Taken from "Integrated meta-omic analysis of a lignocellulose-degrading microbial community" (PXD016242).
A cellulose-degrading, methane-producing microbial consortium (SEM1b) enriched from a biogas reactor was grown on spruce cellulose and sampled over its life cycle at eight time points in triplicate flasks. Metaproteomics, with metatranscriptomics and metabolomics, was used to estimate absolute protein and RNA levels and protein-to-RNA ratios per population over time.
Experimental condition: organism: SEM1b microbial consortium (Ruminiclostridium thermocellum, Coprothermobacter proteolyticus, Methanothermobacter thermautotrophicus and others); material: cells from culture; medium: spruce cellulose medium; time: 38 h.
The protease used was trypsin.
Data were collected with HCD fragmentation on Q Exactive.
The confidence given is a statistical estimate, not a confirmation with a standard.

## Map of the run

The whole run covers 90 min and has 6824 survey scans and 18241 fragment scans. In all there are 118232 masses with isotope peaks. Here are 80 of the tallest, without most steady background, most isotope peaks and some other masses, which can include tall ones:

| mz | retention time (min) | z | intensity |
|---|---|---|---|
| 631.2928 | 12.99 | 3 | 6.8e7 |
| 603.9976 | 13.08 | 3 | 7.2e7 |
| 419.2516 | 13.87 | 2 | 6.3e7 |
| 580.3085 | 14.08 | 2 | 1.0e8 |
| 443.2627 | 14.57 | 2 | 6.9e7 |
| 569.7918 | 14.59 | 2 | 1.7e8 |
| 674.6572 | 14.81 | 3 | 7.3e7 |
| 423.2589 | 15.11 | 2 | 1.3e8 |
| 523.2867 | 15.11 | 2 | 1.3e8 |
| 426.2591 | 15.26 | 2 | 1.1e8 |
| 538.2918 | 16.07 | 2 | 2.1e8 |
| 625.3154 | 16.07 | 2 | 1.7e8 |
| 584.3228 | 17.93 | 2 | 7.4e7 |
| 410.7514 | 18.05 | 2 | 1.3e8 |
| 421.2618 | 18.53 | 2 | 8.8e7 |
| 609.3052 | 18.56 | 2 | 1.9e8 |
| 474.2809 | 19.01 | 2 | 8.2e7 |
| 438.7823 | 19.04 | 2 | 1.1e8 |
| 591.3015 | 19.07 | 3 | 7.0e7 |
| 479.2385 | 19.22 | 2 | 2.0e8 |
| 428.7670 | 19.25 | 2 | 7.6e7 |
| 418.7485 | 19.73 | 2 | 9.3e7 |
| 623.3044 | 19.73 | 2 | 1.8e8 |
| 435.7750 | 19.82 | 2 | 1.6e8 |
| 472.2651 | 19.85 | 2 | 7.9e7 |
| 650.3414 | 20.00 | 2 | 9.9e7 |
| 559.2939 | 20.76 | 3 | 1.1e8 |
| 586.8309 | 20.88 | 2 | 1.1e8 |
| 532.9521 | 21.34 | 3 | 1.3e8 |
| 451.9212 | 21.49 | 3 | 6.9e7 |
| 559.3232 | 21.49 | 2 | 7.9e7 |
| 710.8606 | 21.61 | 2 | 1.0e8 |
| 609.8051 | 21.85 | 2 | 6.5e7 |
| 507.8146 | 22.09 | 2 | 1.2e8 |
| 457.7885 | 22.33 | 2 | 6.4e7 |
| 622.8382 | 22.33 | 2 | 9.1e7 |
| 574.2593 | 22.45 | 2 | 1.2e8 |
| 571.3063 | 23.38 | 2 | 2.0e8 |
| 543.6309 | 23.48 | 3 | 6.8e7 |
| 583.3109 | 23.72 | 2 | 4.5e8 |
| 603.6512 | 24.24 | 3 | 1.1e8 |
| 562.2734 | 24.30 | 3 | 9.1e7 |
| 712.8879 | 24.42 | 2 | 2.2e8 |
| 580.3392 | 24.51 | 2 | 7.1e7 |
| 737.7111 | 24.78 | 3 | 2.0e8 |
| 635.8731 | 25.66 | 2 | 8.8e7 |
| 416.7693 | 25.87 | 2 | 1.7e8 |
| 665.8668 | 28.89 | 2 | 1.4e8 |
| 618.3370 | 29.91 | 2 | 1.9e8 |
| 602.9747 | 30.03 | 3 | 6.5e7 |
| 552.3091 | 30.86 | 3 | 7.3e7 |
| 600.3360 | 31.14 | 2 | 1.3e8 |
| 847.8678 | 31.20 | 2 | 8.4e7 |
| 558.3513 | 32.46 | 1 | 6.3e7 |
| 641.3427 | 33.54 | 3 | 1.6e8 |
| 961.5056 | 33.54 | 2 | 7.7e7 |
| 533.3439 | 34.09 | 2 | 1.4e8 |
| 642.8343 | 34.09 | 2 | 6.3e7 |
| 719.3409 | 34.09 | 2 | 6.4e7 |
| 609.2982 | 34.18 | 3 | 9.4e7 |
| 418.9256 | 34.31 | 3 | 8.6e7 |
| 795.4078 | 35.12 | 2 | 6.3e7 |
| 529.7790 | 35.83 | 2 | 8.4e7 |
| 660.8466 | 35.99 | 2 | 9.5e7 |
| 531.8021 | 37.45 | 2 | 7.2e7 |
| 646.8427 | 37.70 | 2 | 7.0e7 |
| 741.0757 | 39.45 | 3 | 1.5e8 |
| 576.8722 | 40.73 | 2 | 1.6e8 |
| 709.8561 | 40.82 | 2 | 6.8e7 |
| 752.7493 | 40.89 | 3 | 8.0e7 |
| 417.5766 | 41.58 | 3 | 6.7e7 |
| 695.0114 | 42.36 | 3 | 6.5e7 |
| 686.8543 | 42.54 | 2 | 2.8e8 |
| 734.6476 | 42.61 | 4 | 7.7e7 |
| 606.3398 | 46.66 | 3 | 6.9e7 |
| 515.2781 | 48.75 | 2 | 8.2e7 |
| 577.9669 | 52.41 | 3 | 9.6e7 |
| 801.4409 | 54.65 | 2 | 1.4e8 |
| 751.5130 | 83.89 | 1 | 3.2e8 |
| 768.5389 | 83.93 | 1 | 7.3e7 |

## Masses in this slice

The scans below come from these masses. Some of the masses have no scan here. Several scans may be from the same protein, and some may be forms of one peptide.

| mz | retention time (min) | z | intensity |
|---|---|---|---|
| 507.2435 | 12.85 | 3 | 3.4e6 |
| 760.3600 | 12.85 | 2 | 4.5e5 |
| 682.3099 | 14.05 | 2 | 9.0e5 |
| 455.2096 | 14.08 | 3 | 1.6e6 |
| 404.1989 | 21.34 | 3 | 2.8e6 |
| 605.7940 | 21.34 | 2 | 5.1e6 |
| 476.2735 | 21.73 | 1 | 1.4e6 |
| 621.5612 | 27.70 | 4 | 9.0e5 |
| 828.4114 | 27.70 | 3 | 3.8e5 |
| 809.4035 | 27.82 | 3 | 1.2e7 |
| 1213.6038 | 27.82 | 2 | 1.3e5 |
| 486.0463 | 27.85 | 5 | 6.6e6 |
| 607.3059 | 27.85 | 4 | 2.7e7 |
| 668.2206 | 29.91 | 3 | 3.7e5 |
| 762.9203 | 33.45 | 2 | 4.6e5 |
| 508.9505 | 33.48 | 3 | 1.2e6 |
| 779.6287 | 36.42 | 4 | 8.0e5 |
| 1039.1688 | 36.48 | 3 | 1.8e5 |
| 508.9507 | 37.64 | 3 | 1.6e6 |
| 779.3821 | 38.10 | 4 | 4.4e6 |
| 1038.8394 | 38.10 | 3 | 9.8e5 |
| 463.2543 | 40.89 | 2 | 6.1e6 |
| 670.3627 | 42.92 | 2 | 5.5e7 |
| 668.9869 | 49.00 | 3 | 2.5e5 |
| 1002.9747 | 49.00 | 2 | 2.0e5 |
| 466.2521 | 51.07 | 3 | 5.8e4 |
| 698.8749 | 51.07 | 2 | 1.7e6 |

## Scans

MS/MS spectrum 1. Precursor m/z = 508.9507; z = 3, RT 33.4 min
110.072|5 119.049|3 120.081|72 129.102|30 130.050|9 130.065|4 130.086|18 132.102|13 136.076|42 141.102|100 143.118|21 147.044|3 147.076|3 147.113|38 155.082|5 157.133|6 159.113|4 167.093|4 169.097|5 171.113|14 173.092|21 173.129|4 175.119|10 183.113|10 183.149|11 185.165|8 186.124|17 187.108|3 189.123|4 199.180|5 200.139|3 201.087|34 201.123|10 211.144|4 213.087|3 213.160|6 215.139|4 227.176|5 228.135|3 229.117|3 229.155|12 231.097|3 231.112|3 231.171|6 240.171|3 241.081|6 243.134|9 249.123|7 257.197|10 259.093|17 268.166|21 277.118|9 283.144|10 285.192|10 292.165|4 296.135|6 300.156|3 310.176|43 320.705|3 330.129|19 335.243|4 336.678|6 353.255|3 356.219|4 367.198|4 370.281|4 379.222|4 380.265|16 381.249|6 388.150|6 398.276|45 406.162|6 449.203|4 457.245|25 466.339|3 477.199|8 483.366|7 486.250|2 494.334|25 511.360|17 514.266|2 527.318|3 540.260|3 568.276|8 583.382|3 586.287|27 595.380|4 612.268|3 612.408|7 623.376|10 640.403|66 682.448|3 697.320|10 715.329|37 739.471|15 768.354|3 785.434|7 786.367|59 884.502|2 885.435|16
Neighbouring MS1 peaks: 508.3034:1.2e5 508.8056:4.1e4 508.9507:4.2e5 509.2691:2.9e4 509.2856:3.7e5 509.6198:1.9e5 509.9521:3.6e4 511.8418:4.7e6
Fragment ions: y1 +K = 147.113 | y2 +Y = 310.176 | y3 +F = 457.245 | y4 +E = 586.287 | y5 +E = 715.329 | y6 +A = 786.367 | y7 +V = 885.435 | b1 +(cam)-K = 186.124 | b2 +V = 285.192 | b3 +I = 398.276 | b4 +L = 511.360 | b5 +E = 640.403 | b5^2 = 320.705 | b6 +V = 739.471 | y1-18 = 129.102 | y1-17 = 130.086 | y2-18 = 292.165 | y2-17^2 = 147.076 | y4-18 = 568.276 | y5-18 = 697.320 | y6-18 = 768.354 | b2-17 = 268.166 | b3-18 = 380.265 | b3-17 = 381.249 | b4-17 = 494.334 | b5-17 = 623.376 | a2 = 257.197 | a3 = 370.281 | a4 = 483.366 | a5 = 612.408 | internal VA-28 = 143.118 | internal VA = 171.113 | internal AE-28 = 173.092 | internal VI-28 = 185.165 | internal IL-28 = 199.180 | internal AE = 201.087 | internal EV-28 = 201.123 | internal VI = 213.160 | internal LE-28 = 215.139 | internal IL = 227.176 | internal EV = 229.117 | internal EE-28 = 231.097 | internal EE-18 = 241.081 | internal LE = 243.134 | internal EF-28 = 249.123 | internal EE = 259.093 | internal EF = 277.118 | internal EVA = 300.156 | internal AEE = 330.129 | internal ILE = 356.219 | internal EEF-18 = 388.150 | internal EEF = 406.162 | internal AEEF = 477.199 | F immonium = 120.081 | Y immonium = 136.076
Proposed sequence: (cam)-KVILEVAEEFYK [fairly confident] or K(cam)VILEVAEEFYK [doubtful]
Protein: Pyruvate flavodoxin/ferredoxin oxidoreductase domain protein (Cthe_2392, A3DI15, Acetivibrio thermocellus)

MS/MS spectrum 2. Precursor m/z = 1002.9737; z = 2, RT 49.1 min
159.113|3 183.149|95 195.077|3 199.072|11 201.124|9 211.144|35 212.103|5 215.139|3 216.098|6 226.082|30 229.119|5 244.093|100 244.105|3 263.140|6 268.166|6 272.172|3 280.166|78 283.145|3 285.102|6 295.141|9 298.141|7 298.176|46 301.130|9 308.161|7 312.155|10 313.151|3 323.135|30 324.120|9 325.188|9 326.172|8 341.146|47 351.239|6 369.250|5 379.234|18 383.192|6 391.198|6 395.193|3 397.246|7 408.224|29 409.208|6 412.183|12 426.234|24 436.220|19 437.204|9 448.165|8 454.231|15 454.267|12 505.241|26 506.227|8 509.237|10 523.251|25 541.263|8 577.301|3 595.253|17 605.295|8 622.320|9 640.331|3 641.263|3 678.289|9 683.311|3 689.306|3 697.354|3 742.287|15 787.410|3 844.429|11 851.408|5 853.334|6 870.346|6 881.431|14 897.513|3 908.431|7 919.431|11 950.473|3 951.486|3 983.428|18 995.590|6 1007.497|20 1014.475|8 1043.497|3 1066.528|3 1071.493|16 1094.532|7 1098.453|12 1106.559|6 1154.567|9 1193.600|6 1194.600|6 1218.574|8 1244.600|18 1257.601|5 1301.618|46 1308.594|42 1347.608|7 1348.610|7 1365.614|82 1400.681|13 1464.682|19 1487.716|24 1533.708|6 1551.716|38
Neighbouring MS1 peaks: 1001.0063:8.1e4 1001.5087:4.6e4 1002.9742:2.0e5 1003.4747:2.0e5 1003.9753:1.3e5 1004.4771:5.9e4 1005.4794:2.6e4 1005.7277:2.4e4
Fragment ions: y4 = 595.253 | y5 +M(ox) = 742.287 | y6 +Q = 870.346 | y7 +L = 983.428 | y8 +D = 1098.453 | y10 +PL = 1308.594 | y11 +G = 1365.614 | y11^2 = 683.311 | y12 +V = 1464.682 | y13 +S = 1551.716 | y15^2 +PI = 881.431 | b2 +EN = 244.093 | b3 +P = 341.146 | b4 +I = 454.231 | b5 +S = 541.263 | b6 +V = 640.331 | b7 +G = 697.354 | y5-64 = 678.289 | y7-64 = 919.431 | y10-64 = 1244.600 | y11-64 = 1301.618 | y11-18 = 1347.608 | y12-64 = 1400.681 | y13-64 = 1487.716 | y13-18 = 1533.708 | b2-18 = 226.082 | b3-18 = 323.135 | b3-17 = 324.120 | b4-18 = 436.220 | b4-17 = 437.204 | b5-18 = 523.251 | b6-18 = 622.320 | a2 = 216.098 | a3 = 313.151 | a4 = 426.234 | internal PI-28 = 183.149 | internal IS = 201.124 | internal PI = 211.144 | internal NP = 212.103 | internal LD = 229.119 | internal GPL = 268.166 | internal PIS-18 = 280.166 | internal M(ox)H = 285.102 | internal PIS = 298.176 | internal HY = 301.130 | internal NPI = 325.188 | internal PLD = 326.172 | internal GPLD = 383.192 | internal PISV = 397.246 | internal M(ox)HY = 448.165 | internal PISVG = 454.267 | y11-18 isotope = 1348.610
Proposed sequence: ENPISVGPLDLQM(ox)HYFE [confident]
Protein: Pyruvate flavodoxin/ferredoxin oxidoreductase domain protein (Cthe_2392, A3DI15, Acetivibrio thermocellus)

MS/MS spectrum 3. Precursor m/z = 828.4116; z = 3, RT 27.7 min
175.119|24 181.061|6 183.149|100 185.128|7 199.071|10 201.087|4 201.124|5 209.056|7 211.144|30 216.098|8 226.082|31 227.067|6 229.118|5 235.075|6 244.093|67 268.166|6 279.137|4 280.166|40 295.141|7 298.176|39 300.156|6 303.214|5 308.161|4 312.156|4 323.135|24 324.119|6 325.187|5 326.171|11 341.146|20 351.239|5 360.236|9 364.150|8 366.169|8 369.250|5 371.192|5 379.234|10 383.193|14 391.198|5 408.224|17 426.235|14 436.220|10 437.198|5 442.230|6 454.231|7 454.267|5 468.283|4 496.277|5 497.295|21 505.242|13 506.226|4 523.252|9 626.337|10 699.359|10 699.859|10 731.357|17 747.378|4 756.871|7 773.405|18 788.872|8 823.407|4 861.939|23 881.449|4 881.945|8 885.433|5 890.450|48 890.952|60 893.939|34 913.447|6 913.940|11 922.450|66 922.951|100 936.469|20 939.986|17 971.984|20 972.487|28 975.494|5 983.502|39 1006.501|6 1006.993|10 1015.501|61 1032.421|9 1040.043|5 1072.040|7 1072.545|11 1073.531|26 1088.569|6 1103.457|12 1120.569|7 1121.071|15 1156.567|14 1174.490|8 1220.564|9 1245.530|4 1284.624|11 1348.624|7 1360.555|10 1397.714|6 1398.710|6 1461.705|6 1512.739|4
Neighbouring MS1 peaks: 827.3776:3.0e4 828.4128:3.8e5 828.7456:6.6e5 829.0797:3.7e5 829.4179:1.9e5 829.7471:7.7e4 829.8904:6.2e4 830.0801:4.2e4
Fragment ions: y1 +R = 175.119 | y2 +K(cam) = 360.236 | y3 +H = 497.295 | y4 +E = 626.337 | y5 +F = 773.405 | y6 +Y = 936.469 | y7 +H = 1073.531 | y8 +M(ox) = 1220.564 | y9 +Q = 1348.624 | y10 +L = 1461.705 | y10^2 = 731.357 | y11^2 +D = 788.872 | y13^2 +PL = 893.939 | y14^2 +G = 922.450 | y15^2 +V = 971.984 | y16^2 +S = 1015.501 | y17^2 +I = 1072.040 | y18^2 +P = 1120.569 | y18^3 = 747.378 | b2 +EN = 244.093 | b3 +P = 341.146 | b4 +I = 454.231 | y8-64 = 1156.567 | y9-64 = 1284.624 | y10-64 = 1397.714 | y10-64^2 = 699.359 | y11-64 = 1512.739 | y11-64^2 = 756.871 | y13-64^2 = 861.939 | y13-17^2 = 885.433 | y14-64^2 = 890.450 | y14-18^2 = 913.447 | y14-17^2 = 913.940 | y15-64^2 = 939.986 | y16-64^2 = 983.502 | y16-18^2 = 1006.501 | y16-17^2 = 1006.993 | y17-64^2 = 1040.043 | y18-64^2 = 1088.569 | b2-18 = 226.082 | b2-17 = 227.067 | b3-18 = 323.135 | b3-17 = 324.119 | b4-18 = 436.220 | b4-17 = 437.198 | b5-18 = 523.252 | a2 = 216.098 | a4 = 426.235 | internal PI-28 = 183.149 | internal IS = 201.124 | internal PI = 211.144 | internal LD = 229.118 | internal GPL = 268.166 | internal PIS-18 = 280.166 | internal PIS = 298.176 | internal NPI = 325.187 | internal PLD = 326.171 | internal GPLD = 383.193 | internal PISVG = 454.267 | y10-64^2 isotope = 699.859 | y14-64^2 isotope = 890.952 | y14^2 isotope = 922.951 | y15^2 isotope = 972.487 | y17^2 isotope = 1072.545 | y18^2 isotope = 1121.071 | y10-64 isotope = 1398.710
Proposed sequence: ENPISVGPLDLQM(ox)HYFEHK(cam)R [tentative] or ENPISVGPLDLQM(ox)HYFEH(cam)KR [doubtful]
Protein: Pyruvate flavodoxin/ferredoxin oxidoreductase domain protein (Cthe_2392, A3DI15, Acetivibrio thermocellus), if the peptide is right

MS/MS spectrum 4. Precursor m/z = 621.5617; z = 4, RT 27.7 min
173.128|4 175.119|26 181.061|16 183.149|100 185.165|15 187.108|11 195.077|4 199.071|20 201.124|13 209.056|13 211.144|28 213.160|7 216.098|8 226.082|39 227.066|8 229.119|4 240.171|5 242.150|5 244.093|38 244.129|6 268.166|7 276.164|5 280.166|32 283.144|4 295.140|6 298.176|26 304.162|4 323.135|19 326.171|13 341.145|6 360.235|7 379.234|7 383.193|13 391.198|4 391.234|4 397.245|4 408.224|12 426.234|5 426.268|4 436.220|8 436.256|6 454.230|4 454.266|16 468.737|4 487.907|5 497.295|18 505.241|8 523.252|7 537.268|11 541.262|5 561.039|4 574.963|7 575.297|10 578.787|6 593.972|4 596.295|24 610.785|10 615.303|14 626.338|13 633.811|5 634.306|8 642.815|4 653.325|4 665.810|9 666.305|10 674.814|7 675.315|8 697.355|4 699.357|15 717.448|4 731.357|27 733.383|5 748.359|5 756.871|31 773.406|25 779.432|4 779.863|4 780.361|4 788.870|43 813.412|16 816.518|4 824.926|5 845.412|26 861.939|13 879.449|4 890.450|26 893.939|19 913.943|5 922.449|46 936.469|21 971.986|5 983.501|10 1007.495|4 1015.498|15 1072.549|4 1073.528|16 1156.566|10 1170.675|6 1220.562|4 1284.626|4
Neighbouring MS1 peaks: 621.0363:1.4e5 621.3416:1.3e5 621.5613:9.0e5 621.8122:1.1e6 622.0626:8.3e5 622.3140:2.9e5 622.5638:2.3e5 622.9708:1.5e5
Against scan 2, this peptide measures about 478.28 Da heavier. The peaks in common include that scan's b2, b3, b4, b5 and b7. Shifted by that mass, divided by the ion's charge: that scan's y4 to 1073.528 (y7 here), y5 to 1220.562 (y8 here), y11^2 to 922.449 (y14^2 here).
Fragment ions: y1 +R = 175.119 | y2 +K(cam) = 360.235 | y3 +H = 497.295 | y4 +E = 626.338 | y5 +F = 773.406 | y6 +Y = 936.469 | y6^2 = 468.737 | y7 +H = 1073.528 | y7^2 = 537.268 | y8 +M(ox) = 1220.562 | y8^2 = 610.785 | y9^2 +Q = 674.814 | y10^2 +L = 731.357 | y10^3 = 487.907 | y11^2 +D = 788.870 | y12^2 +L = 845.412 | y13^2 +P = 893.939 | y13^3 = 596.295 | y14^2 +G = 922.449 | y14^3 = 615.303 | y15^2 +V = 971.986 | y16^2 +S = 1015.498 | b2 +EN = 244.093 | b3 +P = 341.145 | b4 +I = 454.230 | b5 +S = 541.262 | b7 +VG = 697.355 | y8-64 = 1156.566 | y8-64^2 = 578.787 | y9-64 = 1284.626 | y9-64^2 = 642.815 | y9-18^2 = 665.810 | y9-17^2 = 666.305 | y10-64^2 = 699.357 | y11-64^2 = 756.871 | y11-18^2 = 779.863 | y11-17^2 = 780.361 | y12-64^2 = 813.412 | y13-64^2 = 861.939 | y14-64^2 = 890.450 | y14-17^2 = 913.943 | y16-64^2 = 983.501 | b2-18 = 226.082 | b2-17 = 227.066 | b3-18 = 323.135 | b4-18 = 436.220 | b5-18 = 523.252 | a2 = 216.098 | a4 = 426.234 | internal IS-28 = 173.128 | internal PI-28 = 183.149 | internal SV = 187.108 | internal IS = 201.124 | internal PI = 211.144 | internal LD = 229.119 | internal LQ = 242.150 | internal SVG = 244.129 | internal GPL = 268.166 | internal PIS-18 = 280.166 | internal PIS = 298.176 | internal PLD = 326.171 | internal GPLD = 383.193 | internal PISV = 397.245 | internal PISVG = 454.266 | y9^2 isotope = 675.315
Proposed sequence: ENPISVGPLDLQM(ox)HYFEHK(cam)R [leaning]
Protein: Pyruvate flavodoxin/ferredoxin oxidoreductase domain protein (Cthe_2392, A3DI15, Acetivibrio thermocellus), if the peptide is right

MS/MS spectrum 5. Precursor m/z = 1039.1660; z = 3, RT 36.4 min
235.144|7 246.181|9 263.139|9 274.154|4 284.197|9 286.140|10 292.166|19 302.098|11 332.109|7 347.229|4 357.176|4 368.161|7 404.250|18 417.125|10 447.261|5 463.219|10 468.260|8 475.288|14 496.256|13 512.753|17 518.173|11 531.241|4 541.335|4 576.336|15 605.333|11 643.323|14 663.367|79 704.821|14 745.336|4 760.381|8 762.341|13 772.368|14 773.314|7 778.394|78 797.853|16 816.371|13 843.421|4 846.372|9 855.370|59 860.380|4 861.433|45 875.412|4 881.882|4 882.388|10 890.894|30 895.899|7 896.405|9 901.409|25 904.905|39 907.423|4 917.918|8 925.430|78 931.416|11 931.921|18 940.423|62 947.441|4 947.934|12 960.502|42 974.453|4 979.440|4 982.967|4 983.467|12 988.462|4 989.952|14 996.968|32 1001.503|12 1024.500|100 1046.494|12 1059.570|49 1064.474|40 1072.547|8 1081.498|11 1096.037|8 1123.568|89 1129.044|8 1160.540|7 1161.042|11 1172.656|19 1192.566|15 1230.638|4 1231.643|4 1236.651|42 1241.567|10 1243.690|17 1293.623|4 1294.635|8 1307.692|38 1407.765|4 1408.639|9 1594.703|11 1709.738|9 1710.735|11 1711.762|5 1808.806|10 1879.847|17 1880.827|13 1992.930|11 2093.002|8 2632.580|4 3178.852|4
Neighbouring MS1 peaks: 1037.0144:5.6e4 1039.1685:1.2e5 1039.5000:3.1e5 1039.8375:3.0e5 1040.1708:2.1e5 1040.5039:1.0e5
Fragment ions: y2 +VK = 246.181 | y3 +T = 347.229 | y4 +G = 404.250 | y5 +A = 475.288 | y6 +T = 576.336 | y7 +S = 663.367 | y8 +N(deam) = 778.394 | y9 +M(ox) = 925.430 | y9^2 = 463.219 | y10 +V = 1024.500 | y10^2 = 512.753 | y11 +V = 1123.568 | y12 +I = 1236.651 | y13 +A = 1307.692 | b2 +KY = 292.166 | b4 +GF = 496.256 | b5 +F = 643.323 | b6 +E = 772.368 | b7 +E = 901.409 | b8 +Y = 1064.474 | b9 +K = 1192.566 | b10 +T = 1293.623 | b11 +D = 1408.639 | b11^2 = 704.821 | b12^2 +D = 762.341 | b13 +A = 1594.703 | b13^2 = 797.853 | b14 +D = 1709.738 | b14^2 = 855.370 | b15 +V = 1808.806 | b15^2 = 904.905 | b16 +A = 1879.847 | b16^2 = 940.423 | b17 +I = 1992.930 | b17^2 = 996.968 | b18^2 +V = 1046.494 | b19^2 +V = 1096.037 | y8-18 = 760.381 | y9-64 = 861.433 | y9-18 = 907.423 | y10-64 = 960.502 | y11-64 = 1059.570 | y12-64 = 1172.656 | y13-64 = 1243.690 | b2-18 = 274.154 | b14-18^2 = 846.372 | b15-18^2 = 895.899 | b16-18^2 = 931.416 | b20-18^2 = 1160.540 | b20-17^2 = 1161.042 | a4 = 468.260 | internal VAI = 284.197 | internal ADV = 286.140 | internal DDA = 302.098 | internal TDD = 332.109 | internal ADVA = 357.176 | internal YGF = 368.161 | internal DDAD = 417.125 | b15-18^2 isotope = 896.405 | b16-18^2 isotope = 931.921 | b14 isotope = 1710.735
Proposed sequence: KYGFFEEYKTDDADVAIVVM(ox)N(deam)STAGTVK [confident]
Protein: Pyruvate flavodoxin/ferredoxin oxidoreductase domain protein (Cthe_2392, A3DI15, Acetivibrio thermocellus)

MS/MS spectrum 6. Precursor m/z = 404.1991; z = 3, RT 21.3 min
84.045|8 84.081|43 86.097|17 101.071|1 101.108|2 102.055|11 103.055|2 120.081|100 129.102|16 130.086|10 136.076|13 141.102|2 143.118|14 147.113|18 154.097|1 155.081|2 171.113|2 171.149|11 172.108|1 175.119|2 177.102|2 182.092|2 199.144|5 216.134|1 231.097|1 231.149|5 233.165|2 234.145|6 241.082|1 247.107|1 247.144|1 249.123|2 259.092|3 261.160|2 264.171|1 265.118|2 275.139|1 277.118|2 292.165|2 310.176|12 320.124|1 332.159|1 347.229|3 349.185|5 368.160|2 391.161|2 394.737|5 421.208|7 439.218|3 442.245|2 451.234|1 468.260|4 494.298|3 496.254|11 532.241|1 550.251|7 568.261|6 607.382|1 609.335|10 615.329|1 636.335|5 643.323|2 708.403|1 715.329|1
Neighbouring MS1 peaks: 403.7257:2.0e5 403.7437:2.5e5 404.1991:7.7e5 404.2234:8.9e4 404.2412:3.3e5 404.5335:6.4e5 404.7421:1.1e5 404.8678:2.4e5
Against scan 5, this peptide measures about 1904.90 Da lighter. Recurring here: scan 5's b2, b4 and b5.
Fragment ions: y1 +K = 147.113 | y2 +Y = 310.176 | y3 +E = 439.218 | y4 +E = 568.261 | y5 +F = 715.329 | b2 +KY = 292.165 | b3 +G = 349.185 | b4 +F = 496.254 | b5 +F = 643.323 | y1-18 = 129.102 | y1-17 = 130.086 | y3-18 = 421.208 | y4-18 = 550.251 | b2-17 = 275.139 | b3-17 = 332.159 | a1 = 101.108 | a2 = 264.171 | a4 = 468.260 | a5 = 615.329 | internal EE-28 = 231.097 | internal EE-18 = 241.082 | internal FE-28 = 249.123 | internal EE = 259.092 | internal FE = 277.118 | internal YGF = 368.160 | E-18 immonium = 84.045 | K-17 immonium = 84.081 | E immonium = 102.055 | F immonium = 120.081 | Y immonium = 136.076
Proposed sequence: KYGFFEEYK [confident]
Protein: Pyruvate flavodoxin/ferredoxin oxidoreductase domain protein (Cthe_2392, A3DI15, Acetivibrio thermocellus)

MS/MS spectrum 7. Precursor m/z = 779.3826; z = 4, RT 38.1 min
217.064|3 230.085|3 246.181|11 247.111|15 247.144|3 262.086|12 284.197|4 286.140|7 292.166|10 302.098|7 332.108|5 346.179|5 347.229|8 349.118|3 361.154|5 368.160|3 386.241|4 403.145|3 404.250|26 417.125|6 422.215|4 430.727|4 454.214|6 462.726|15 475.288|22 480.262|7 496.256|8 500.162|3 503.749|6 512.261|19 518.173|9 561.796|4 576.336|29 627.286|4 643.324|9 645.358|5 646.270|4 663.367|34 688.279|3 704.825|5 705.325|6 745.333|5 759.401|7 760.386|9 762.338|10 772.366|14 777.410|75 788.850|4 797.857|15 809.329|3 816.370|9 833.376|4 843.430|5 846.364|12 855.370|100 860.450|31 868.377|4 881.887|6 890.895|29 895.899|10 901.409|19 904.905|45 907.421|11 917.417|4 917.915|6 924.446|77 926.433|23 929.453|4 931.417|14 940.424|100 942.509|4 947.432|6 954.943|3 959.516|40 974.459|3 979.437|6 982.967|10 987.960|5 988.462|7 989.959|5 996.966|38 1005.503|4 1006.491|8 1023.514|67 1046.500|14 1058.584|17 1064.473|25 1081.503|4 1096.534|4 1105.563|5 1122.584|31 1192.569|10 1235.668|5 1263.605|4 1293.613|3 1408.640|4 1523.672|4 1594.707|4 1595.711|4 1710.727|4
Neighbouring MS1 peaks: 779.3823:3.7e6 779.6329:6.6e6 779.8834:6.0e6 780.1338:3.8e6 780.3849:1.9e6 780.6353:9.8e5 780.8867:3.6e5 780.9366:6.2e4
Against scan 5, the neutral mass is about 0.97 Da lighter. The peaks in common include scan 5's b17^2, b18^2, y2, y3, y4, y5, y6 and y7. Shifted by that mass, divided by the ion's charge: scan 5's y8 to 777.410, y9 to 924.446, y9^2 to 462.726, y10 to 1023.514, y10^2 to 512.261.
Fragment ions: y2 +VK = 246.181 | y3 +T = 347.229 | y4 +G = 404.250 | y5 +A = 475.288 | y6 +T = 576.336 | y7 +S = 663.367 | y8 +N = 777.410 | y9 +M(ox) = 924.446 | y9^2 = 462.726 | y10 +V = 1023.514 | y10^2 = 512.261 | y11 +V = 1122.584 | y11^2 = 561.796 | y12 +I = 1235.668 | b2 +KY = 292.166 | b4 +GF = 496.256 | b5 +F = 643.324 | b6 +E = 772.366 | b7 +E = 901.409 | b8 +Y = 1064.473 | b9 +K = 1192.569 | b10 +T = 1293.613 | b11 +D = 1408.640 | b11^2 = 704.825 | b12 +D = 1523.672 | b12^2 = 762.338 | b13 +A = 1594.707 | b13^2 = 797.857 | b14^2 +D = 855.370 | b15^2 +V = 904.905 | b16^2 +A = 940.424 | b16^3 = 627.286 | b17^2 +I = 996.966 | b18^2 +V = 1046.500 | y4-18 = 386.241 | y7-18 = 645.358 | y8-18 = 759.401 | y8-17 = 760.386 | y9-64 = 860.450 | y9-17 = 907.421 | y9-64^2 = 430.727 | y9-17^2 = 454.214 | y10-64 = 959.516 | y10-18 = 1005.503 | y10-17 = 1006.491 | y10-64^2 = 480.262 | y10-17^2 = 503.749 | y11-64 = 1058.584 | y11-17 = 1105.563 | b13-18^2 = 788.850 | b14-18^2 = 846.364 | b15-18^2 = 895.899 | b16-18^2 = 931.417 | b17-18^2 = 987.960 | internal VM(ox) = 247.111 | internal M(ox)N = 262.086 | internal VAI = 284.197 | internal ADV = 286.140 | internal DDA = 302.098 | internal TDD = 332.108 | internal VVM(ox) = 346.179 | internal M(ox)NS = 349.118 | internal VM(ox)N = 361.154 | internal YGF = 368.160 | internal TDDA = 403.145 | internal DDAD = 417.125 | b11^2 isotope = 705.325 | b17-18^2 isotope = 988.462 | b13 isotope = 1595.711
Proposed sequence: KYGFFEEYKTDDADVAIVVM(ox)NSTAGTVK [confident]
Protein: Pyruvate flavodoxin/ferredoxin oxidoreductase domain protein (Cthe_2392, A3DI15, Acetivibrio thermocellus)

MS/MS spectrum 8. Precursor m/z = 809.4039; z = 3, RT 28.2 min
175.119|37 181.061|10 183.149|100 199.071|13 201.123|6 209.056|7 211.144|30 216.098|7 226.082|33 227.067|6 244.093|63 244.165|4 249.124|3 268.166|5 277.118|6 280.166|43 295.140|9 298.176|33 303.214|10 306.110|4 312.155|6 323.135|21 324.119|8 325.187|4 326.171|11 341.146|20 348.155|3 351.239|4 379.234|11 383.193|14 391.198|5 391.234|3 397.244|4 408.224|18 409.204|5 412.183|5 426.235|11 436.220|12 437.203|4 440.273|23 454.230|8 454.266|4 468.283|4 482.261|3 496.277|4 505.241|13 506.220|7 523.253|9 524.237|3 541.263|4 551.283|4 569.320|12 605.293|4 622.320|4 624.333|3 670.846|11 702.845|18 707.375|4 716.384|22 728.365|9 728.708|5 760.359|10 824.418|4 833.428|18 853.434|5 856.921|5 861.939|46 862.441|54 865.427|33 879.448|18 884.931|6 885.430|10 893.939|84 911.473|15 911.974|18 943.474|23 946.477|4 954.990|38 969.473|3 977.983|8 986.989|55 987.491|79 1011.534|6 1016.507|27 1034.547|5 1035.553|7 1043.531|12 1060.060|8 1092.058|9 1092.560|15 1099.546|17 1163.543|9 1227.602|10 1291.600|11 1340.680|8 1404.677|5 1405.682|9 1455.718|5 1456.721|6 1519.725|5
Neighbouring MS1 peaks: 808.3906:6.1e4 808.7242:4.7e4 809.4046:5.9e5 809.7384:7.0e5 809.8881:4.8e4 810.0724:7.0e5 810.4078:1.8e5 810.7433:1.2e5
Compared with scan 2, the neutral mass is about 421.26 Da heavier. Recurring here: that scan's b2, b3, b4 and b5. Moved by the same mass: that scan's y4 to 1016.507 (y7 here), y5 to 1163.543 (y8 here), y6 to 1291.600 (y9 here), y7 to 1404.677 (y10 here), y8 to 1519.725 (y11 here).
Fragment ions: y1 +R = 175.119 | y2 +K = 303.214 | y3 +H = 440.273 | y4 +E = 569.320 | y5 +F = 716.384 | y6 +Y = 879.448 | y7 +H = 1016.507 | y8 +M(ox) = 1163.543 | y9 +Q = 1291.600 | y10 +L = 1404.677 | y10^2 = 702.845 | y11 +D = 1519.725 | y11^2 = 760.359 | y13^2 +PL = 865.427 | y14^2 +G = 893.939 | y15^2 +V = 943.474 | y16^2 +S = 986.989 | y17^2 +I = 1043.531 | y18^2 +P = 1092.058 | b2 +EN = 244.093 | b3 +P = 341.146 | b4 +I = 454.230 | b5 +S = 541.263 | y8-64 = 1099.546 | y9-64 = 1227.602 | y10-64 = 1340.680 | y10-64^2 = 670.846 | y11-64 = 1455.718 | y11-64^2 = 728.365 | y13-64^2 = 833.428 | y13-17^2 = 856.921 | y14-64^2 = 861.939 | y14-18^2 = 884.931 | y14-17^2 = 885.430 | y15-64^2 = 911.473 | y16-64^2 = 954.990 | y16-18^2 = 977.983 | y17-64^2 = 1011.534 | y18-64^2 = 1060.060 | b2-18 = 226.082 | b2-17 = 227.067 | b3-18 = 323.135 | b3-17 = 324.119 | b4-18 = 436.220 | b4-17 = 437.203 | b5-18 = 523.253 | b5-17 = 524.237 | b6-18 = 622.320 | a2 = 216.098 | a4 = 426.235 | internal PI-28 = 183.149 | internal IS = 201.123 | internal PI = 211.144 | internal FE-28 = 249.124 | internal GPL = 268.166 | internal FE = 277.118 | internal PIS-18 = 280.166 | internal PIS = 298.176 | internal NPI = 325.187 | internal PLD = 326.171 | internal GPLD = 383.193 | internal PISV = 397.244 | internal PISVG = 454.266 | y14-64^2 isotope = 862.441 | y15-64^2 isotope = 911.974 | y16^2 isotope = 987.491 | y18^2 isotope = 1092.560 | y11-64 isotope = 1456.721
Proposed sequence: ENPISVGPLDLQM(ox)HYFEHKR [confident]
Protein: Pyruvate flavodoxin/ferredoxin oxidoreductase domain protein (Cthe_2392, A3DI15, Acetivibrio thermocellus)

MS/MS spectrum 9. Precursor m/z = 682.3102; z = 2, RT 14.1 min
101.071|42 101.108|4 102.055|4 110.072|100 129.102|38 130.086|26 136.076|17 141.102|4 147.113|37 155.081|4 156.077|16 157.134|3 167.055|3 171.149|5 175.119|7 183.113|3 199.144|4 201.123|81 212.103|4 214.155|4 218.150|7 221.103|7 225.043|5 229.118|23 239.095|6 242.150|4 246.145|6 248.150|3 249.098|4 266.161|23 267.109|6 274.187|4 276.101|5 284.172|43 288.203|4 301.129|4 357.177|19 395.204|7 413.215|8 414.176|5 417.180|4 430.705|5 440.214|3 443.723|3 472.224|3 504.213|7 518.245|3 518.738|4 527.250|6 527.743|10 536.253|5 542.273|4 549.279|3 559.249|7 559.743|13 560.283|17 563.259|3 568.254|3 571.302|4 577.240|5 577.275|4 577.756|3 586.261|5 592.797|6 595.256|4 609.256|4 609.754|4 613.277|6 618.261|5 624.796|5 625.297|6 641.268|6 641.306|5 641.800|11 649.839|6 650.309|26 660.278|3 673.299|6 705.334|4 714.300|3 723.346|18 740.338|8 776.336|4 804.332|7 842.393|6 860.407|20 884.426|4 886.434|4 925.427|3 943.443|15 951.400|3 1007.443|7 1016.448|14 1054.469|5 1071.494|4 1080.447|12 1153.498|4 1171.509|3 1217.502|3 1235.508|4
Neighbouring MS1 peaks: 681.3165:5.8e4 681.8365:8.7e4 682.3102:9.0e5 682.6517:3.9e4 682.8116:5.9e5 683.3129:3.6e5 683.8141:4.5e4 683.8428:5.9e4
Fragment ions: y1 +K = 147.113 | y2 +H = 284.172 | y3 +E = 413.215 | y4 +F = 560.283 | y5 +Y = 723.346 | y6 +H = 860.407 | y6^2 = 430.705 | y7 +M(ox) = 1007.443 | y8^2 +Q = 568.254 | y9^2 +L = 624.796 | b2 +DL = 229.118 | b3 +Q = 357.177 | b4 +M(ox) = 504.213 | b5 +H = 641.268 | b6 +Y = 804.332 | b7 +F = 951.400 | b8 +E = 1080.447 | b9 +H = 1217.502 | b9^2 = 609.256 | y1-18 = 129.102 | y1-17 = 130.086 | y2-18 = 266.161 | y3-18 = 395.204 | y4-18 = 542.273 | y5-18 = 705.334 | y6-18 = 842.393 | y7-64 = 943.443 | y8-64 = 1071.494 | y8-64^2 = 536.253 | y8-18^2 = 559.249 | y8-17^2 = 559.743 | y9-64^2 = 592.797 | b4-64 = 440.214 | b5-64 = 577.275 | b6-64 = 740.338 | b8-64 = 1016.448 | a2 = 201.123 | a5 = 613.277 | a6 = 776.336 | precursor-64^2 = 650.309 | precursor-18^2 = 673.299 | internal LQ-28 = 214.155 | internal LQ = 242.150 | internal EH-18 = 249.098 | internal EH = 267.109 | internal QM(ox) = 276.101 | internal HY = 301.129 | internal FEH = 414.176 | internal HYFE = 577.240 | Q immonium = 101.071 | K immonium = 101.108 | E immonium = 102.055 | H immonium = 110.072 | Y immonium = 136.076 | b9^2 isotope = 609.754 | y9^2 isotope = 625.297
Proposed sequence: DLQM(ox)HYFEHK [confident]
Protein: Pyruvate flavodoxin/ferredoxin oxidoreductase domain protein (Cthe_2392, A3DI15, Acetivibrio thermocellus)

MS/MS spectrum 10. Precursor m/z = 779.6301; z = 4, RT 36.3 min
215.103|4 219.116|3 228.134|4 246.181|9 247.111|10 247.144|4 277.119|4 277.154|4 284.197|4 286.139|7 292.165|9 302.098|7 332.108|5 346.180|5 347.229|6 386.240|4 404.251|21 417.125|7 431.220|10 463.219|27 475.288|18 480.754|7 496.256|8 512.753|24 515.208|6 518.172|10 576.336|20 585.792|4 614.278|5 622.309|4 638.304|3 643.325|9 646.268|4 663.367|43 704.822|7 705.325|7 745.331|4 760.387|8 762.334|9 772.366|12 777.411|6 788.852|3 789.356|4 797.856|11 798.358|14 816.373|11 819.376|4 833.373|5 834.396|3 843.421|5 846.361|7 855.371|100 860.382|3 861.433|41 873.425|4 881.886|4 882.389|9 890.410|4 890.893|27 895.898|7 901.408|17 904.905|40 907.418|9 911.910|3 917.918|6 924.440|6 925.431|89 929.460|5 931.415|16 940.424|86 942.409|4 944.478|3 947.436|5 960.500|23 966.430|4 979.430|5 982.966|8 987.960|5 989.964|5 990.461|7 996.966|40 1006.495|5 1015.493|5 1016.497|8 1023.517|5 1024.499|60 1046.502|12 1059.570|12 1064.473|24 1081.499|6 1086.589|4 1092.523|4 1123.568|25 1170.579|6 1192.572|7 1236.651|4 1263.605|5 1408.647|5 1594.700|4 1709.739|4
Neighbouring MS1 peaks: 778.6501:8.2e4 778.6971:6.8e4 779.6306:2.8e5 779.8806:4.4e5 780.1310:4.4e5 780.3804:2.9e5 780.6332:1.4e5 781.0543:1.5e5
Same neutral mass as scan 5, in a different charge state and at about the same time. Shared peaks include that scan's y6, y7, y9, y9^2, y10, y10^2, y11 and y12.
Fragment ions: y2 +VK = 246.181 | y3 +T = 347.229 | y4 +G = 404.251 | y5 +A = 475.288 | y6 +T = 576.336 | y7 +S = 663.367 | y9 +M(ox)N(deam) = 925.431 | y9^2 = 463.219 | y10 +V = 1024.499 | y10^2 = 512.753 | y11 +V = 1123.568 | y12 +I = 1236.651 | b2 +KY = 292.165 | b4 +GF = 496.256 | b5 +F = 643.325 | b6 +E = 772.366 | b7 +E = 901.408 | b8 +Y = 1064.473 | b9 +K = 1192.572 | b11 +TD = 1408.647 | b11^2 = 704.822 | b12^2 +D = 762.334 | b13 +A = 1594.700 | b13^2 = 797.856 | b14 +D = 1709.739 | b14^2 = 855.371 | b15^2 +V = 904.905 | b16^2 +A = 940.424 | b17^2 +I = 996.966 | b18^2 +V = 1046.502 | b27^3 = 990.461 | y4-18 = 386.240 | y8-18 = 760.387 | y9-64 = 861.433 | y9-18 = 907.418 | y9-64^2 = 431.220 | y10-64 = 960.500 | y10-18 = 1006.495 | y10-64^2 = 480.754 | y11-64 = 1059.570 | b10-18^2 = 638.304 | b13-18^2 = 788.852 | b14-18^2 = 846.361 | b15-18^2 = 895.898 | b16-18^2 = 931.415 | b17-18^2 = 987.960 | internal DV = 215.103 | internal VM(ox)-28 = 219.116 | internal VM(ox) = 247.111 | internal FE = 277.119 | internal VAI = 284.197 | internal ADV = 286.139 | internal DDA = 302.098 | internal TDD = 332.108 | internal VVM(ox) = 346.180 | internal DDAD = 417.125 | b11^2 isotope = 705.325 | b13-18^2 isotope = 789.356 | b13^2 isotope = 798.358
Proposed sequence: KYGFFEEYKTDDADVAIVVM(ox)N(deam)STAGTVK [confident]
Protein: Pyruvate flavodoxin/ferredoxin oxidoreductase domain protein (Cthe_2392, A3DI15, Acetivibrio thermocellus)

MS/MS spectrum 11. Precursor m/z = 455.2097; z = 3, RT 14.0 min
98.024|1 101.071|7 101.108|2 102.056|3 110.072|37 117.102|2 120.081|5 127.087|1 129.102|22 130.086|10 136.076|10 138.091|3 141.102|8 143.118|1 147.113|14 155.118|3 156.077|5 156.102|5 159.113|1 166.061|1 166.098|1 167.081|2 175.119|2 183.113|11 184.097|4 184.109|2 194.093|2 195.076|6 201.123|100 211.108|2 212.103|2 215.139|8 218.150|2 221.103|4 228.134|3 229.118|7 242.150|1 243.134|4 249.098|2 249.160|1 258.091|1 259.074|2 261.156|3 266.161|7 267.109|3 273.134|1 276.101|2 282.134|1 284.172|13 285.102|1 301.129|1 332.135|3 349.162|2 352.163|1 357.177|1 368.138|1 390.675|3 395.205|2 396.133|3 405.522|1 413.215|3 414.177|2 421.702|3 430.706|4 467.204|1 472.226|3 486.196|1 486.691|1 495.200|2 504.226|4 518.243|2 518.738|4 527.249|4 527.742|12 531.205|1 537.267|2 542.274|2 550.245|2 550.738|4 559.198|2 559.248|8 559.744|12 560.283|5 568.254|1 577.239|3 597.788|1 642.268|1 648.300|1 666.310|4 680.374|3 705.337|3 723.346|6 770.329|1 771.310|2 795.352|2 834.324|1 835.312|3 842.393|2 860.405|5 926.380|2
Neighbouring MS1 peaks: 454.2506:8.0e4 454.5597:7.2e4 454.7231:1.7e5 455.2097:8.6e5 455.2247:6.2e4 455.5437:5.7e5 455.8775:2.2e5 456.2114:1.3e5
Same neutral mass as scan 9, at another charge and at about the same time. Shared peaks include scan 9's y1, y2, y3, y4, y5, y6, y6^2 and y8^2.
Fragment ions: y1 +K = 147.113 | y2 +H = 284.172 | y3 +E = 413.215 | y4 +F = 560.283 | y5 +Y = 723.346 | y6 +H = 860.405 | y6^2 = 430.706 | y7^2 +M(ox) = 504.226 | y8^2 +Q = 568.254 | b2 +DL = 229.118 | b3 +Q = 357.177 | y1-18 = 129.102 | y1-17 = 130.086 | y2-18 = 266.161 | y3-18 = 395.205 | y4-18 = 542.274 | y5-18 = 705.337 | y6-18 = 842.393 | y6-18^2 = 421.702 | y7-64^2 = 472.226 | y8-18^2 = 559.248 | y8-17^2 = 559.744 | b2-18 = 211.108 | b7-18^2 = 467.204 | a2 = 201.123 | internal LQ = 242.150 | internal EH-18 = 249.098 | internal EH = 267.109 | internal HY-28 = 273.134 | internal QM(ox) = 276.101 | internal M(ox)H = 285.102 | internal HY = 301.129 | internal FEH = 414.177 | internal HYFE = 577.239 | Q immonium = 101.071 | K immonium = 101.108 | E immonium = 102.056 | H immonium = 110.072 | F immonium = 120.081 | Y immonium = 136.076
Proposed sequence: DLQM(ox)HYFEHK [confident]
Protein: Pyruvate flavodoxin/ferredoxin oxidoreductase domain protein (Cthe_2392, A3DI15, Acetivibrio thermocellus)

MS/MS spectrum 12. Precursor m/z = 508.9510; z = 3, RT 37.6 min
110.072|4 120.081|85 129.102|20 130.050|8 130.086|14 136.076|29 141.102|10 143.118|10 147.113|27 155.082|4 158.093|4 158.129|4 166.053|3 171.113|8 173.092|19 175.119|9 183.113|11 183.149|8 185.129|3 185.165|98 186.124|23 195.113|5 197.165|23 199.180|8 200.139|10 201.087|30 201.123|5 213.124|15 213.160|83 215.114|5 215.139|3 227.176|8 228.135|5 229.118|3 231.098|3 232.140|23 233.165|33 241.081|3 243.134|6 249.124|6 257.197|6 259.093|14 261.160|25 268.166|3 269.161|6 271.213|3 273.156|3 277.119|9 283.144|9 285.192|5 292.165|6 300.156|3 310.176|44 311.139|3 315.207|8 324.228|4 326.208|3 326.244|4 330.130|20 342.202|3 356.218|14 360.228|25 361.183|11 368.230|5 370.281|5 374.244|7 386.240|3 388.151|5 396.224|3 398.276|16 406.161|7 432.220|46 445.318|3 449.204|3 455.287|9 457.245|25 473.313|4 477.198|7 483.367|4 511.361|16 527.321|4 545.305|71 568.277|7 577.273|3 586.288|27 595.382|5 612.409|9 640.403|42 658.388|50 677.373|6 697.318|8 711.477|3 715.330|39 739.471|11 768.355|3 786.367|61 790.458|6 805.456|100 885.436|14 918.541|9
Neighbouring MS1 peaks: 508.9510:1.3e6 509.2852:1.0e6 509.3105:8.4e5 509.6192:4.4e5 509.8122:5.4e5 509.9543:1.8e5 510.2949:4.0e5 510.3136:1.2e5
Same precursor as scan 1, but 4 min later. Recurring here: scan 1's b6, y1, y2, y3, y4, y5, y6 and y7.
Fragment ions: y1 +K = 147.113 | y2 +Y = 310.176 | y3 +F = 457.245 | y4 +E = 586.288 | y5 +E = 715.330 | y6 +A = 786.367 | y7 +V = 885.436 | b1 +(cam)-K = 186.124 | b2 +V = 285.192 | b3 +I = 398.276 | b4 +L = 511.361 | b5 +E = 640.403 | b6 +V = 739.471 | y1-18 = 129.102 | y1-17 = 130.086 | y2-18 = 292.165 | y4-18 = 568.277 | y5-18 = 697.318 | y6-18 = 768.355 | b2-17 = 268.166 | a1 = 158.129 | a2 = 257.197 | a3 = 370.281 | a4 = 483.367 | a5 = 612.409 | a6 = 711.477 | internal EVA = 300.156 | internal VIL = 326.244 | internal AEE = 330.130 | internal LEV = 342.202 | internal ILE = 356.218 | internal EEF-18 = 388.151 | internal EEF = 406.161 | internal VILE = 455.287 | internal AEEF = 477.198 | F immonium = 120.081 | Y immonium = 136.076
Proposed sequence: (cam)-KVILEVAEEFYK [tentative] or K(cam)VILEVAEEFYK [doubtful]
Protein: Pyruvate flavodoxin/ferredoxin oxidoreductase domain protein (Cthe_2392, A3DI15, Acetivibrio thermocellus)

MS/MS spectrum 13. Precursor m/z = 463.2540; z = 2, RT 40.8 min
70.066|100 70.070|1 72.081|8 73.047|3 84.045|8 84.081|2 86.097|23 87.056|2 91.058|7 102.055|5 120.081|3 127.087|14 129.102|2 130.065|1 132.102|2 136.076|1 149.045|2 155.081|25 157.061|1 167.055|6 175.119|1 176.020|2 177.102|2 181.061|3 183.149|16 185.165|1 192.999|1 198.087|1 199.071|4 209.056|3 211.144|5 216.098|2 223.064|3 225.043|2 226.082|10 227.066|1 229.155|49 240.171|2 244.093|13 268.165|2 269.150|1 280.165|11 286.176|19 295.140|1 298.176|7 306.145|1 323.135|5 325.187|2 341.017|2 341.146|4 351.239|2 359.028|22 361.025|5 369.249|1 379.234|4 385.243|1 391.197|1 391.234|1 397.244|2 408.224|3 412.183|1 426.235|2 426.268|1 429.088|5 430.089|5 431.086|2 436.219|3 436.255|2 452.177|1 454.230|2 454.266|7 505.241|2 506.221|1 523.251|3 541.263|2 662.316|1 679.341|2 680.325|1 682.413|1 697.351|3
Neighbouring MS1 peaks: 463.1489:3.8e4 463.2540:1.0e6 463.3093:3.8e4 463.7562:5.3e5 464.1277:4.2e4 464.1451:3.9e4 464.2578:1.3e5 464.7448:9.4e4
Against scan 2, the neutral mass is about 1079.44 Da lighter. Recurring here: that scan's b2, b3, b4, b5 and b7. Moved by the same mass: that scan's y10 to 229.155 (y2 here), y11 to 286.176 (y3 here), y12 to 385.243 (y4 here).
Fragment ions: y1 +L = 132.102 | y2 +P = 229.155 | y3 +G = 286.176 | y4 +V = 385.243 | y7 +PIS = 682.413 | b2 +EN = 244.093 | b3 +P = 341.146 | b4 +I = 454.230 | b5 +S = 541.263 | b7 +VG = 697.351 | y2-18 = 211.144 | y3-18 = 268.165 | y5-18 = 454.266 | b2-18 = 226.082 | b2-17 = 227.066 | b3-18 = 323.135 | b4-18 = 436.219 | b5-18 = 523.251 | b7-18 = 679.341 | b7-17 = 680.325 | a1 = 102.055 | a2 = 216.098 | a4 = 426.235 | internal GP-28 = 127.087 | internal GP = 155.081 | internal PIS-18 = 280.165 | internal PIS = 298.176 | internal NPI = 325.187 | internal PISV = 397.244 | P immonium = 70.066 | V immonium = 72.081 | E-18 immonium = 84.045 | L/I immonium = 86.097 | N immonium = 87.056
Proposed sequence: ENPISVGPL [confident]
Protein: Pyruvate flavodoxin/ferredoxin oxidoreductase domain protein (Cthe_2392, A3DI15, Acetivibrio thermocellus)

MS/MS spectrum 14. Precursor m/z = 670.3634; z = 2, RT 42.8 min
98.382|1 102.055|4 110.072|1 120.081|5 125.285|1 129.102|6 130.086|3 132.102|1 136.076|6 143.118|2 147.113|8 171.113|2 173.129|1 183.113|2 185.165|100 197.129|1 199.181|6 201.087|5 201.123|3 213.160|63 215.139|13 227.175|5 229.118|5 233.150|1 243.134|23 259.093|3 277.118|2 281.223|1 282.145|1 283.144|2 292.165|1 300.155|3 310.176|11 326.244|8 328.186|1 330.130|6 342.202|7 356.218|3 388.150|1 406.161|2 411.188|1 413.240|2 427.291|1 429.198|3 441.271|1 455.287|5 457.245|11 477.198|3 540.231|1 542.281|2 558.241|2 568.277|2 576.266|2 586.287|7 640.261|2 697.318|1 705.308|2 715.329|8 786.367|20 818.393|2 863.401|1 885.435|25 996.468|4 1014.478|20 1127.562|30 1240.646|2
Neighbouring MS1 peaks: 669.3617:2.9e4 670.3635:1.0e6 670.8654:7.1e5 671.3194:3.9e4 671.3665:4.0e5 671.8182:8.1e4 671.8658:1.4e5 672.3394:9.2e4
Against scan 1, the neutral mass is about 185.12 Da lighter. Shared peaks include scan 1's y1, y2, y3, y4, y5, y6 and y7. Moved by the same mass: that scan's b3 to 213.160 (b2 here), b4 to 326.244 (b3 here), b5 to 455.287 (b4 here).
Fragment ions: y1 +K = 147.113 | y2 +Y = 310.176 | y3 +F = 457.245 | y4 +E = 586.287 | y5 +E = 715.329 | y6 +A = 786.367 | y7 +V = 885.435 | y8 +E = 1014.478 | y9 +L = 1127.562 | y10 +I = 1240.646 | b2 +VI = 213.160 | b3 +L = 326.244 | b4 +E = 455.287 | y1-18 = 129.102 | y1-17 = 130.086 | y2-18 = 292.165 | y4-18 = 568.277 | y5-18 = 697.318 | y8-18 = 996.468 | a2 = 185.165 | a4 = 427.291 | internal VA-28 = 143.118 | internal VA = 171.113 | internal IL-28 = 199.181 | internal AE = 201.087 | internal EV-28 = 201.123 | internal LE-28 = 215.139 | internal IL = 227.175 | internal EV = 229.118 | internal LE = 243.134 | internal EE = 259.093 | internal EF = 277.118 | internal EVA-18 = 282.145 | internal EVA = 300.155 | internal AEE = 330.130 | internal LEV = 342.202 | internal ILE = 356.218 | internal EEF-18 = 388.150 | internal EEF = 406.161 | internal LEVA = 413.240 | internal EVAE = 429.198 | internal AEEF = 477.198 | E immonium = 102.055 | F immonium = 120.081 | Y immonium = 136.076
Proposed sequence: VILEVAEEFYK [confident]
Protein: Pyruvate flavodoxin/ferredoxin oxidoreductase domain protein (Cthe_2392, A3DI15, Acetivibrio thermocellus)

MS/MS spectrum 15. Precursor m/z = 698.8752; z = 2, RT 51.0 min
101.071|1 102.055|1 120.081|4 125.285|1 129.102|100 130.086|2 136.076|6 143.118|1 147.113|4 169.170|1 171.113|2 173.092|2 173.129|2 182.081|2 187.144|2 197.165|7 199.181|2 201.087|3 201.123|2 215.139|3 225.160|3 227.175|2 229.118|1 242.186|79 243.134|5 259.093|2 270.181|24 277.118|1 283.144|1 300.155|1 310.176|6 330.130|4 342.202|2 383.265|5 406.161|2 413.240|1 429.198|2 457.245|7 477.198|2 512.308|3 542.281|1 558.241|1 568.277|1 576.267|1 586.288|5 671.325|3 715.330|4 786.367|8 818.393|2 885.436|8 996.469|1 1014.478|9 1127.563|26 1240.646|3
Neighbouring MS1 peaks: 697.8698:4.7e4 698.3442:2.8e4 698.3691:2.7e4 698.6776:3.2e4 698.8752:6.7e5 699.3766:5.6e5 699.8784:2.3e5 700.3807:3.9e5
Relative to scan 14, the neutral mass is about 57.02 Da heavier. Recurring here: that scan's y3, y4, y5, y6, y7, y8, y9 and y10. Moved by the same mass: that scan's b2 to 270.181, b3 to 383.265, b4 to 512.308.
Fragment ions: y1 +K = 147.113 | y2 +Y = 310.176 | y3 +F = 457.245 | y4 +E = 586.288 | y5 +E = 715.330 | y6 +A = 786.367 | y7 +V = 885.436 | y8 +E = 1014.478 | y9 +L = 1127.563 | y10 +I = 1240.646 | b2 +(cam)-VI = 270.181 | b3 +L = 383.265 | b4 +E = 512.308 | y1-17 = 130.086 | y4-18 = 568.277 | y8-18 = 996.469 | a1 = 129.102 | a2 = 242.186 | internal VA-28 = 143.118 | internal VA = 171.113 | internal AE-28 = 173.092 | internal IL-28 = 199.181 | internal AE = 201.087 | internal EV-28 = 201.123 | internal LE-28 = 215.139 | internal IL = 227.175 | internal EV = 229.118 | internal LE = 243.134 | internal EE = 259.093 | internal EF = 277.118 | internal EVA = 300.155 | internal AEE = 330.130 | internal LEV = 342.202 | internal EEF = 406.161 | internal LEVA = 413.240 | internal EVAE = 429.198 | internal AEEF = 477.198 | E immonium = 102.055 | F immonium = 120.081 | Y immonium = 136.076
Proposed sequence: (cam)-VILEVAEEFYK [fairly confident]
Protein: Pyruvate flavodoxin/ferredoxin oxidoreductase domain protein (Cthe_2392, A3DI15, Acetivibrio thermocellus)

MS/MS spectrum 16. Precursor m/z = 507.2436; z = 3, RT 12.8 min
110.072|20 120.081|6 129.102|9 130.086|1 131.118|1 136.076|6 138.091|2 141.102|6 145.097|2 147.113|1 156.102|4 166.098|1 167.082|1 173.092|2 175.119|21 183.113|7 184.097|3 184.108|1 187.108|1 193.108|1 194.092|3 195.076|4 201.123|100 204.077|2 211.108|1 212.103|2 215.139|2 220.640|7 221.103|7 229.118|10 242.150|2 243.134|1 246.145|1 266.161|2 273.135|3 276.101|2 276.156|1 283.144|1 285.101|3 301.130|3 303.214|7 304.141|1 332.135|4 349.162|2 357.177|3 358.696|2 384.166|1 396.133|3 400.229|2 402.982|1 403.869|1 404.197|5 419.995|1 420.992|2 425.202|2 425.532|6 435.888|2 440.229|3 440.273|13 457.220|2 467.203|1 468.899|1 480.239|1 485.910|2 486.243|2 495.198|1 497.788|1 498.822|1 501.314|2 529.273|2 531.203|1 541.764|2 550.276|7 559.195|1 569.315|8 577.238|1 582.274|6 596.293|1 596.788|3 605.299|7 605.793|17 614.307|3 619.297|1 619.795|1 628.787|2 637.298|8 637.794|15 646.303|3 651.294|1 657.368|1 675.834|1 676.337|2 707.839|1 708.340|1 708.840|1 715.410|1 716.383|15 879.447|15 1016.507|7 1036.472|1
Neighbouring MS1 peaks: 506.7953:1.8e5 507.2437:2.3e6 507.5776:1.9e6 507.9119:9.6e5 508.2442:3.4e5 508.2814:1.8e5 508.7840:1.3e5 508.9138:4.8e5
Relative to scan 11, the neutral mass is about 156.10 Da heavier. Recurring here: scan 11's b2 and b3. Moved by the same mass: scan 11's y1 to 303.214 (y2 here), y2 to 440.273 (y3 here), y3 to 569.315 (y4 here), y4 to 716.383 (y5 here), y5 to 879.447 (y6 here).
Fragment ions: y1 +R = 175.119 | y2 +K = 303.214 | y3 +H = 440.273 | y3^2 = 220.640 | y4 +E = 569.315 | y5 +F = 716.383 | y5^2 = 358.696 | y6 +Y = 879.447 | y6^2 = 440.229 | y7 +H = 1016.507 | y8^2 +M(ox) = 582.274 | y9^2 +Q = 646.303 | y10^3 +L = 468.899 | b2 +DL = 229.118 | b3 +Q = 357.177 | y4-18^2 = 276.156 | y8-64^2 = 550.276 | y9-64^2 = 614.307 | y9-18^2 = 637.298 | y9-17^2 = 637.794 | b2-18 = 211.108 | b7-18^2 = 467.203 | a2 = 201.123 | precursor-64^3 = 485.910 | internal LQ = 242.150 | internal HK = 266.161 | internal HY-28 = 273.135 | internal QM(ox) = 276.101 | internal M(ox)H = 285.101 | internal HY = 301.130 | internal HYFE = 577.238 | H immonium = 110.072 | F immonium = 120.081 | Y immonium = 136.076 | precursor-64^3 isotope = 486.243
Proposed sequence: DLQM(ox)HYFEHKR [confident]
Protein: Pyruvate flavodoxin/ferredoxin oxidoreductase domain protein (Cthe_2392, A3DI15, Acetivibrio thermocellus)

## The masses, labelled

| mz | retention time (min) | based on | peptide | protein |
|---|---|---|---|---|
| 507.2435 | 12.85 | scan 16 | DLQM(ox)HYFEHKR | Pyruvate flavodoxin/ferredoxin oxidoreductase domain protein (A3DI15) |
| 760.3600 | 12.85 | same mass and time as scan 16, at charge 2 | DLQM(ox)HYFEHKR | Pyruvate flavodoxin/ferredoxin oxidoreductase domain protein (A3DI15) |
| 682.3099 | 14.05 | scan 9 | DLQM(ox)HYFEHK | Pyruvate flavodoxin/ferredoxin oxidoreductase domain protein (A3DI15) |
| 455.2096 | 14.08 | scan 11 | DLQM(ox)HYFEHK | Pyruvate flavodoxin/ferredoxin oxidoreductase domain protein (A3DI15) |
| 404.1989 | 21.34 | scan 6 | KYGFFEEYK | Pyruvate flavodoxin/ferredoxin oxidoreductase domain protein (A3DI15) |
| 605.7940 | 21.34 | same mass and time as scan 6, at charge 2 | KYGFFEEYK | Pyruvate flavodoxin/ferredoxin oxidoreductase domain protein (A3DI15) |
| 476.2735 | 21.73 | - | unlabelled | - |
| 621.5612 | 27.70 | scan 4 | ENPISVGPLDLQM(ox)HYFEHK(cam)R (uncertain) | Pyruvate flavodoxin/ferredoxin oxidoreductase domain protein (A3DI15), if the peptide is right |
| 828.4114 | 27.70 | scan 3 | ENPISVGPLDLQM(ox)HYFEHK(cam)R (only a guess) | Pyruvate flavodoxin/ferredoxin oxidoreductase domain protein (A3DI15), if the peptide is right |
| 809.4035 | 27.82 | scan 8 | ENPISVGPLDLQM(ox)HYFEHKR | Pyruvate flavodoxin/ferredoxin oxidoreductase domain protein (A3DI15) |
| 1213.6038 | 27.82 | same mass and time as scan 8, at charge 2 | ENPISVGPLDLQM(ox)HYFEHKR | Pyruvate flavodoxin/ferredoxin oxidoreductase domain protein (A3DI15) |
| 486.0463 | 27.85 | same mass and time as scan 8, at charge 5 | ENPISVGPLDLQM(ox)HYFEHKR | Pyruvate flavodoxin/ferredoxin oxidoreductase domain protein (A3DI15) |
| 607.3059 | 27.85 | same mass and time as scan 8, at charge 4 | ENPISVGPLDLQM(ox)HYFEHKR | Pyruvate flavodoxin/ferredoxin oxidoreductase domain protein (A3DI15) |
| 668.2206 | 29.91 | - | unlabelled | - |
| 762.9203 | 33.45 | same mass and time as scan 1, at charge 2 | (cam)-KVILEVAEEFYK (site uncertain) | Pyruvate flavodoxin/ferredoxin oxidoreductase domain protein (A3DI15) |
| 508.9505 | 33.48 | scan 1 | (cam)-KVILEVAEEFYK (site uncertain) | Pyruvate flavodoxin/ferredoxin oxidoreductase domain protein (A3DI15) |
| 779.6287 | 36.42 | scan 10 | KYGFFEEYKTDDADVAIVVM(ox)N(deam)STAGTVK | Pyruvate flavodoxin/ferredoxin oxidoreductase domain protein (A3DI15) |
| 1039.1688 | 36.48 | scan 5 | KYGFFEEYKTDDADVAIVVM(ox)N(deam)STAGTVK | Pyruvate flavodoxin/ferredoxin oxidoreductase domain protein (A3DI15) |
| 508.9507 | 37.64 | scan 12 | (cam)-KVILEVAEEFYK (site uncertain) | Pyruvate flavodoxin/ferredoxin oxidoreductase domain protein (A3DI15) |
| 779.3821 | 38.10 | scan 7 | KYGFFEEYKTDDADVAIVVM(ox)NSTAGTVK | Pyruvate flavodoxin/ferredoxin oxidoreductase domain protein (A3DI15) |
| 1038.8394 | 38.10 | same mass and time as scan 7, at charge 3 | KYGFFEEYKTDDADVAIVVM(ox)NSTAGTVK | Pyruvate flavodoxin/ferredoxin oxidoreductase domain protein (A3DI15) |
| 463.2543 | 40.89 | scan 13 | ENPISVGPL | Pyruvate flavodoxin/ferredoxin oxidoreductase domain protein (A3DI15) |
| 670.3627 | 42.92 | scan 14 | VILEVAEEFYK | Pyruvate flavodoxin/ferredoxin oxidoreductase domain protein (A3DI15) |
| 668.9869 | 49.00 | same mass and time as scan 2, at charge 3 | ENPISVGPLDLQM(ox)HYFE | Pyruvate flavodoxin/ferredoxin oxidoreductase domain protein (A3DI15) |
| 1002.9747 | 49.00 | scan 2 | ENPISVGPLDLQM(ox)HYFE | Pyruvate flavodoxin/ferredoxin oxidoreductase domain protein (A3DI15) |
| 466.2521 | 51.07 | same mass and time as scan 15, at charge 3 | (cam)-VILEVAEEFYK | Pyruvate flavodoxin/ferredoxin oxidoreductase domain protein (A3DI15) |
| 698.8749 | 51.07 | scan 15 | (cam)-VILEVAEEFYK | Pyruvate flavodoxin/ferredoxin oxidoreductase domain protein (A3DI15) |

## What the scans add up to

- Scans 1, 2, 5, 6, 7, 8, 9, 10, 11, 12, 13, 14, 15 and 16: 9 peptides of Pyruvate flavodoxin/ferredoxin oxidoreductase domain protein (Cthe_2392, A3DI15, Acetivibrio thermocellus). These scans cover residues 204-223, 234-245 and 250-277 of its 394 residues. Scans 3 and 4 may belong here too.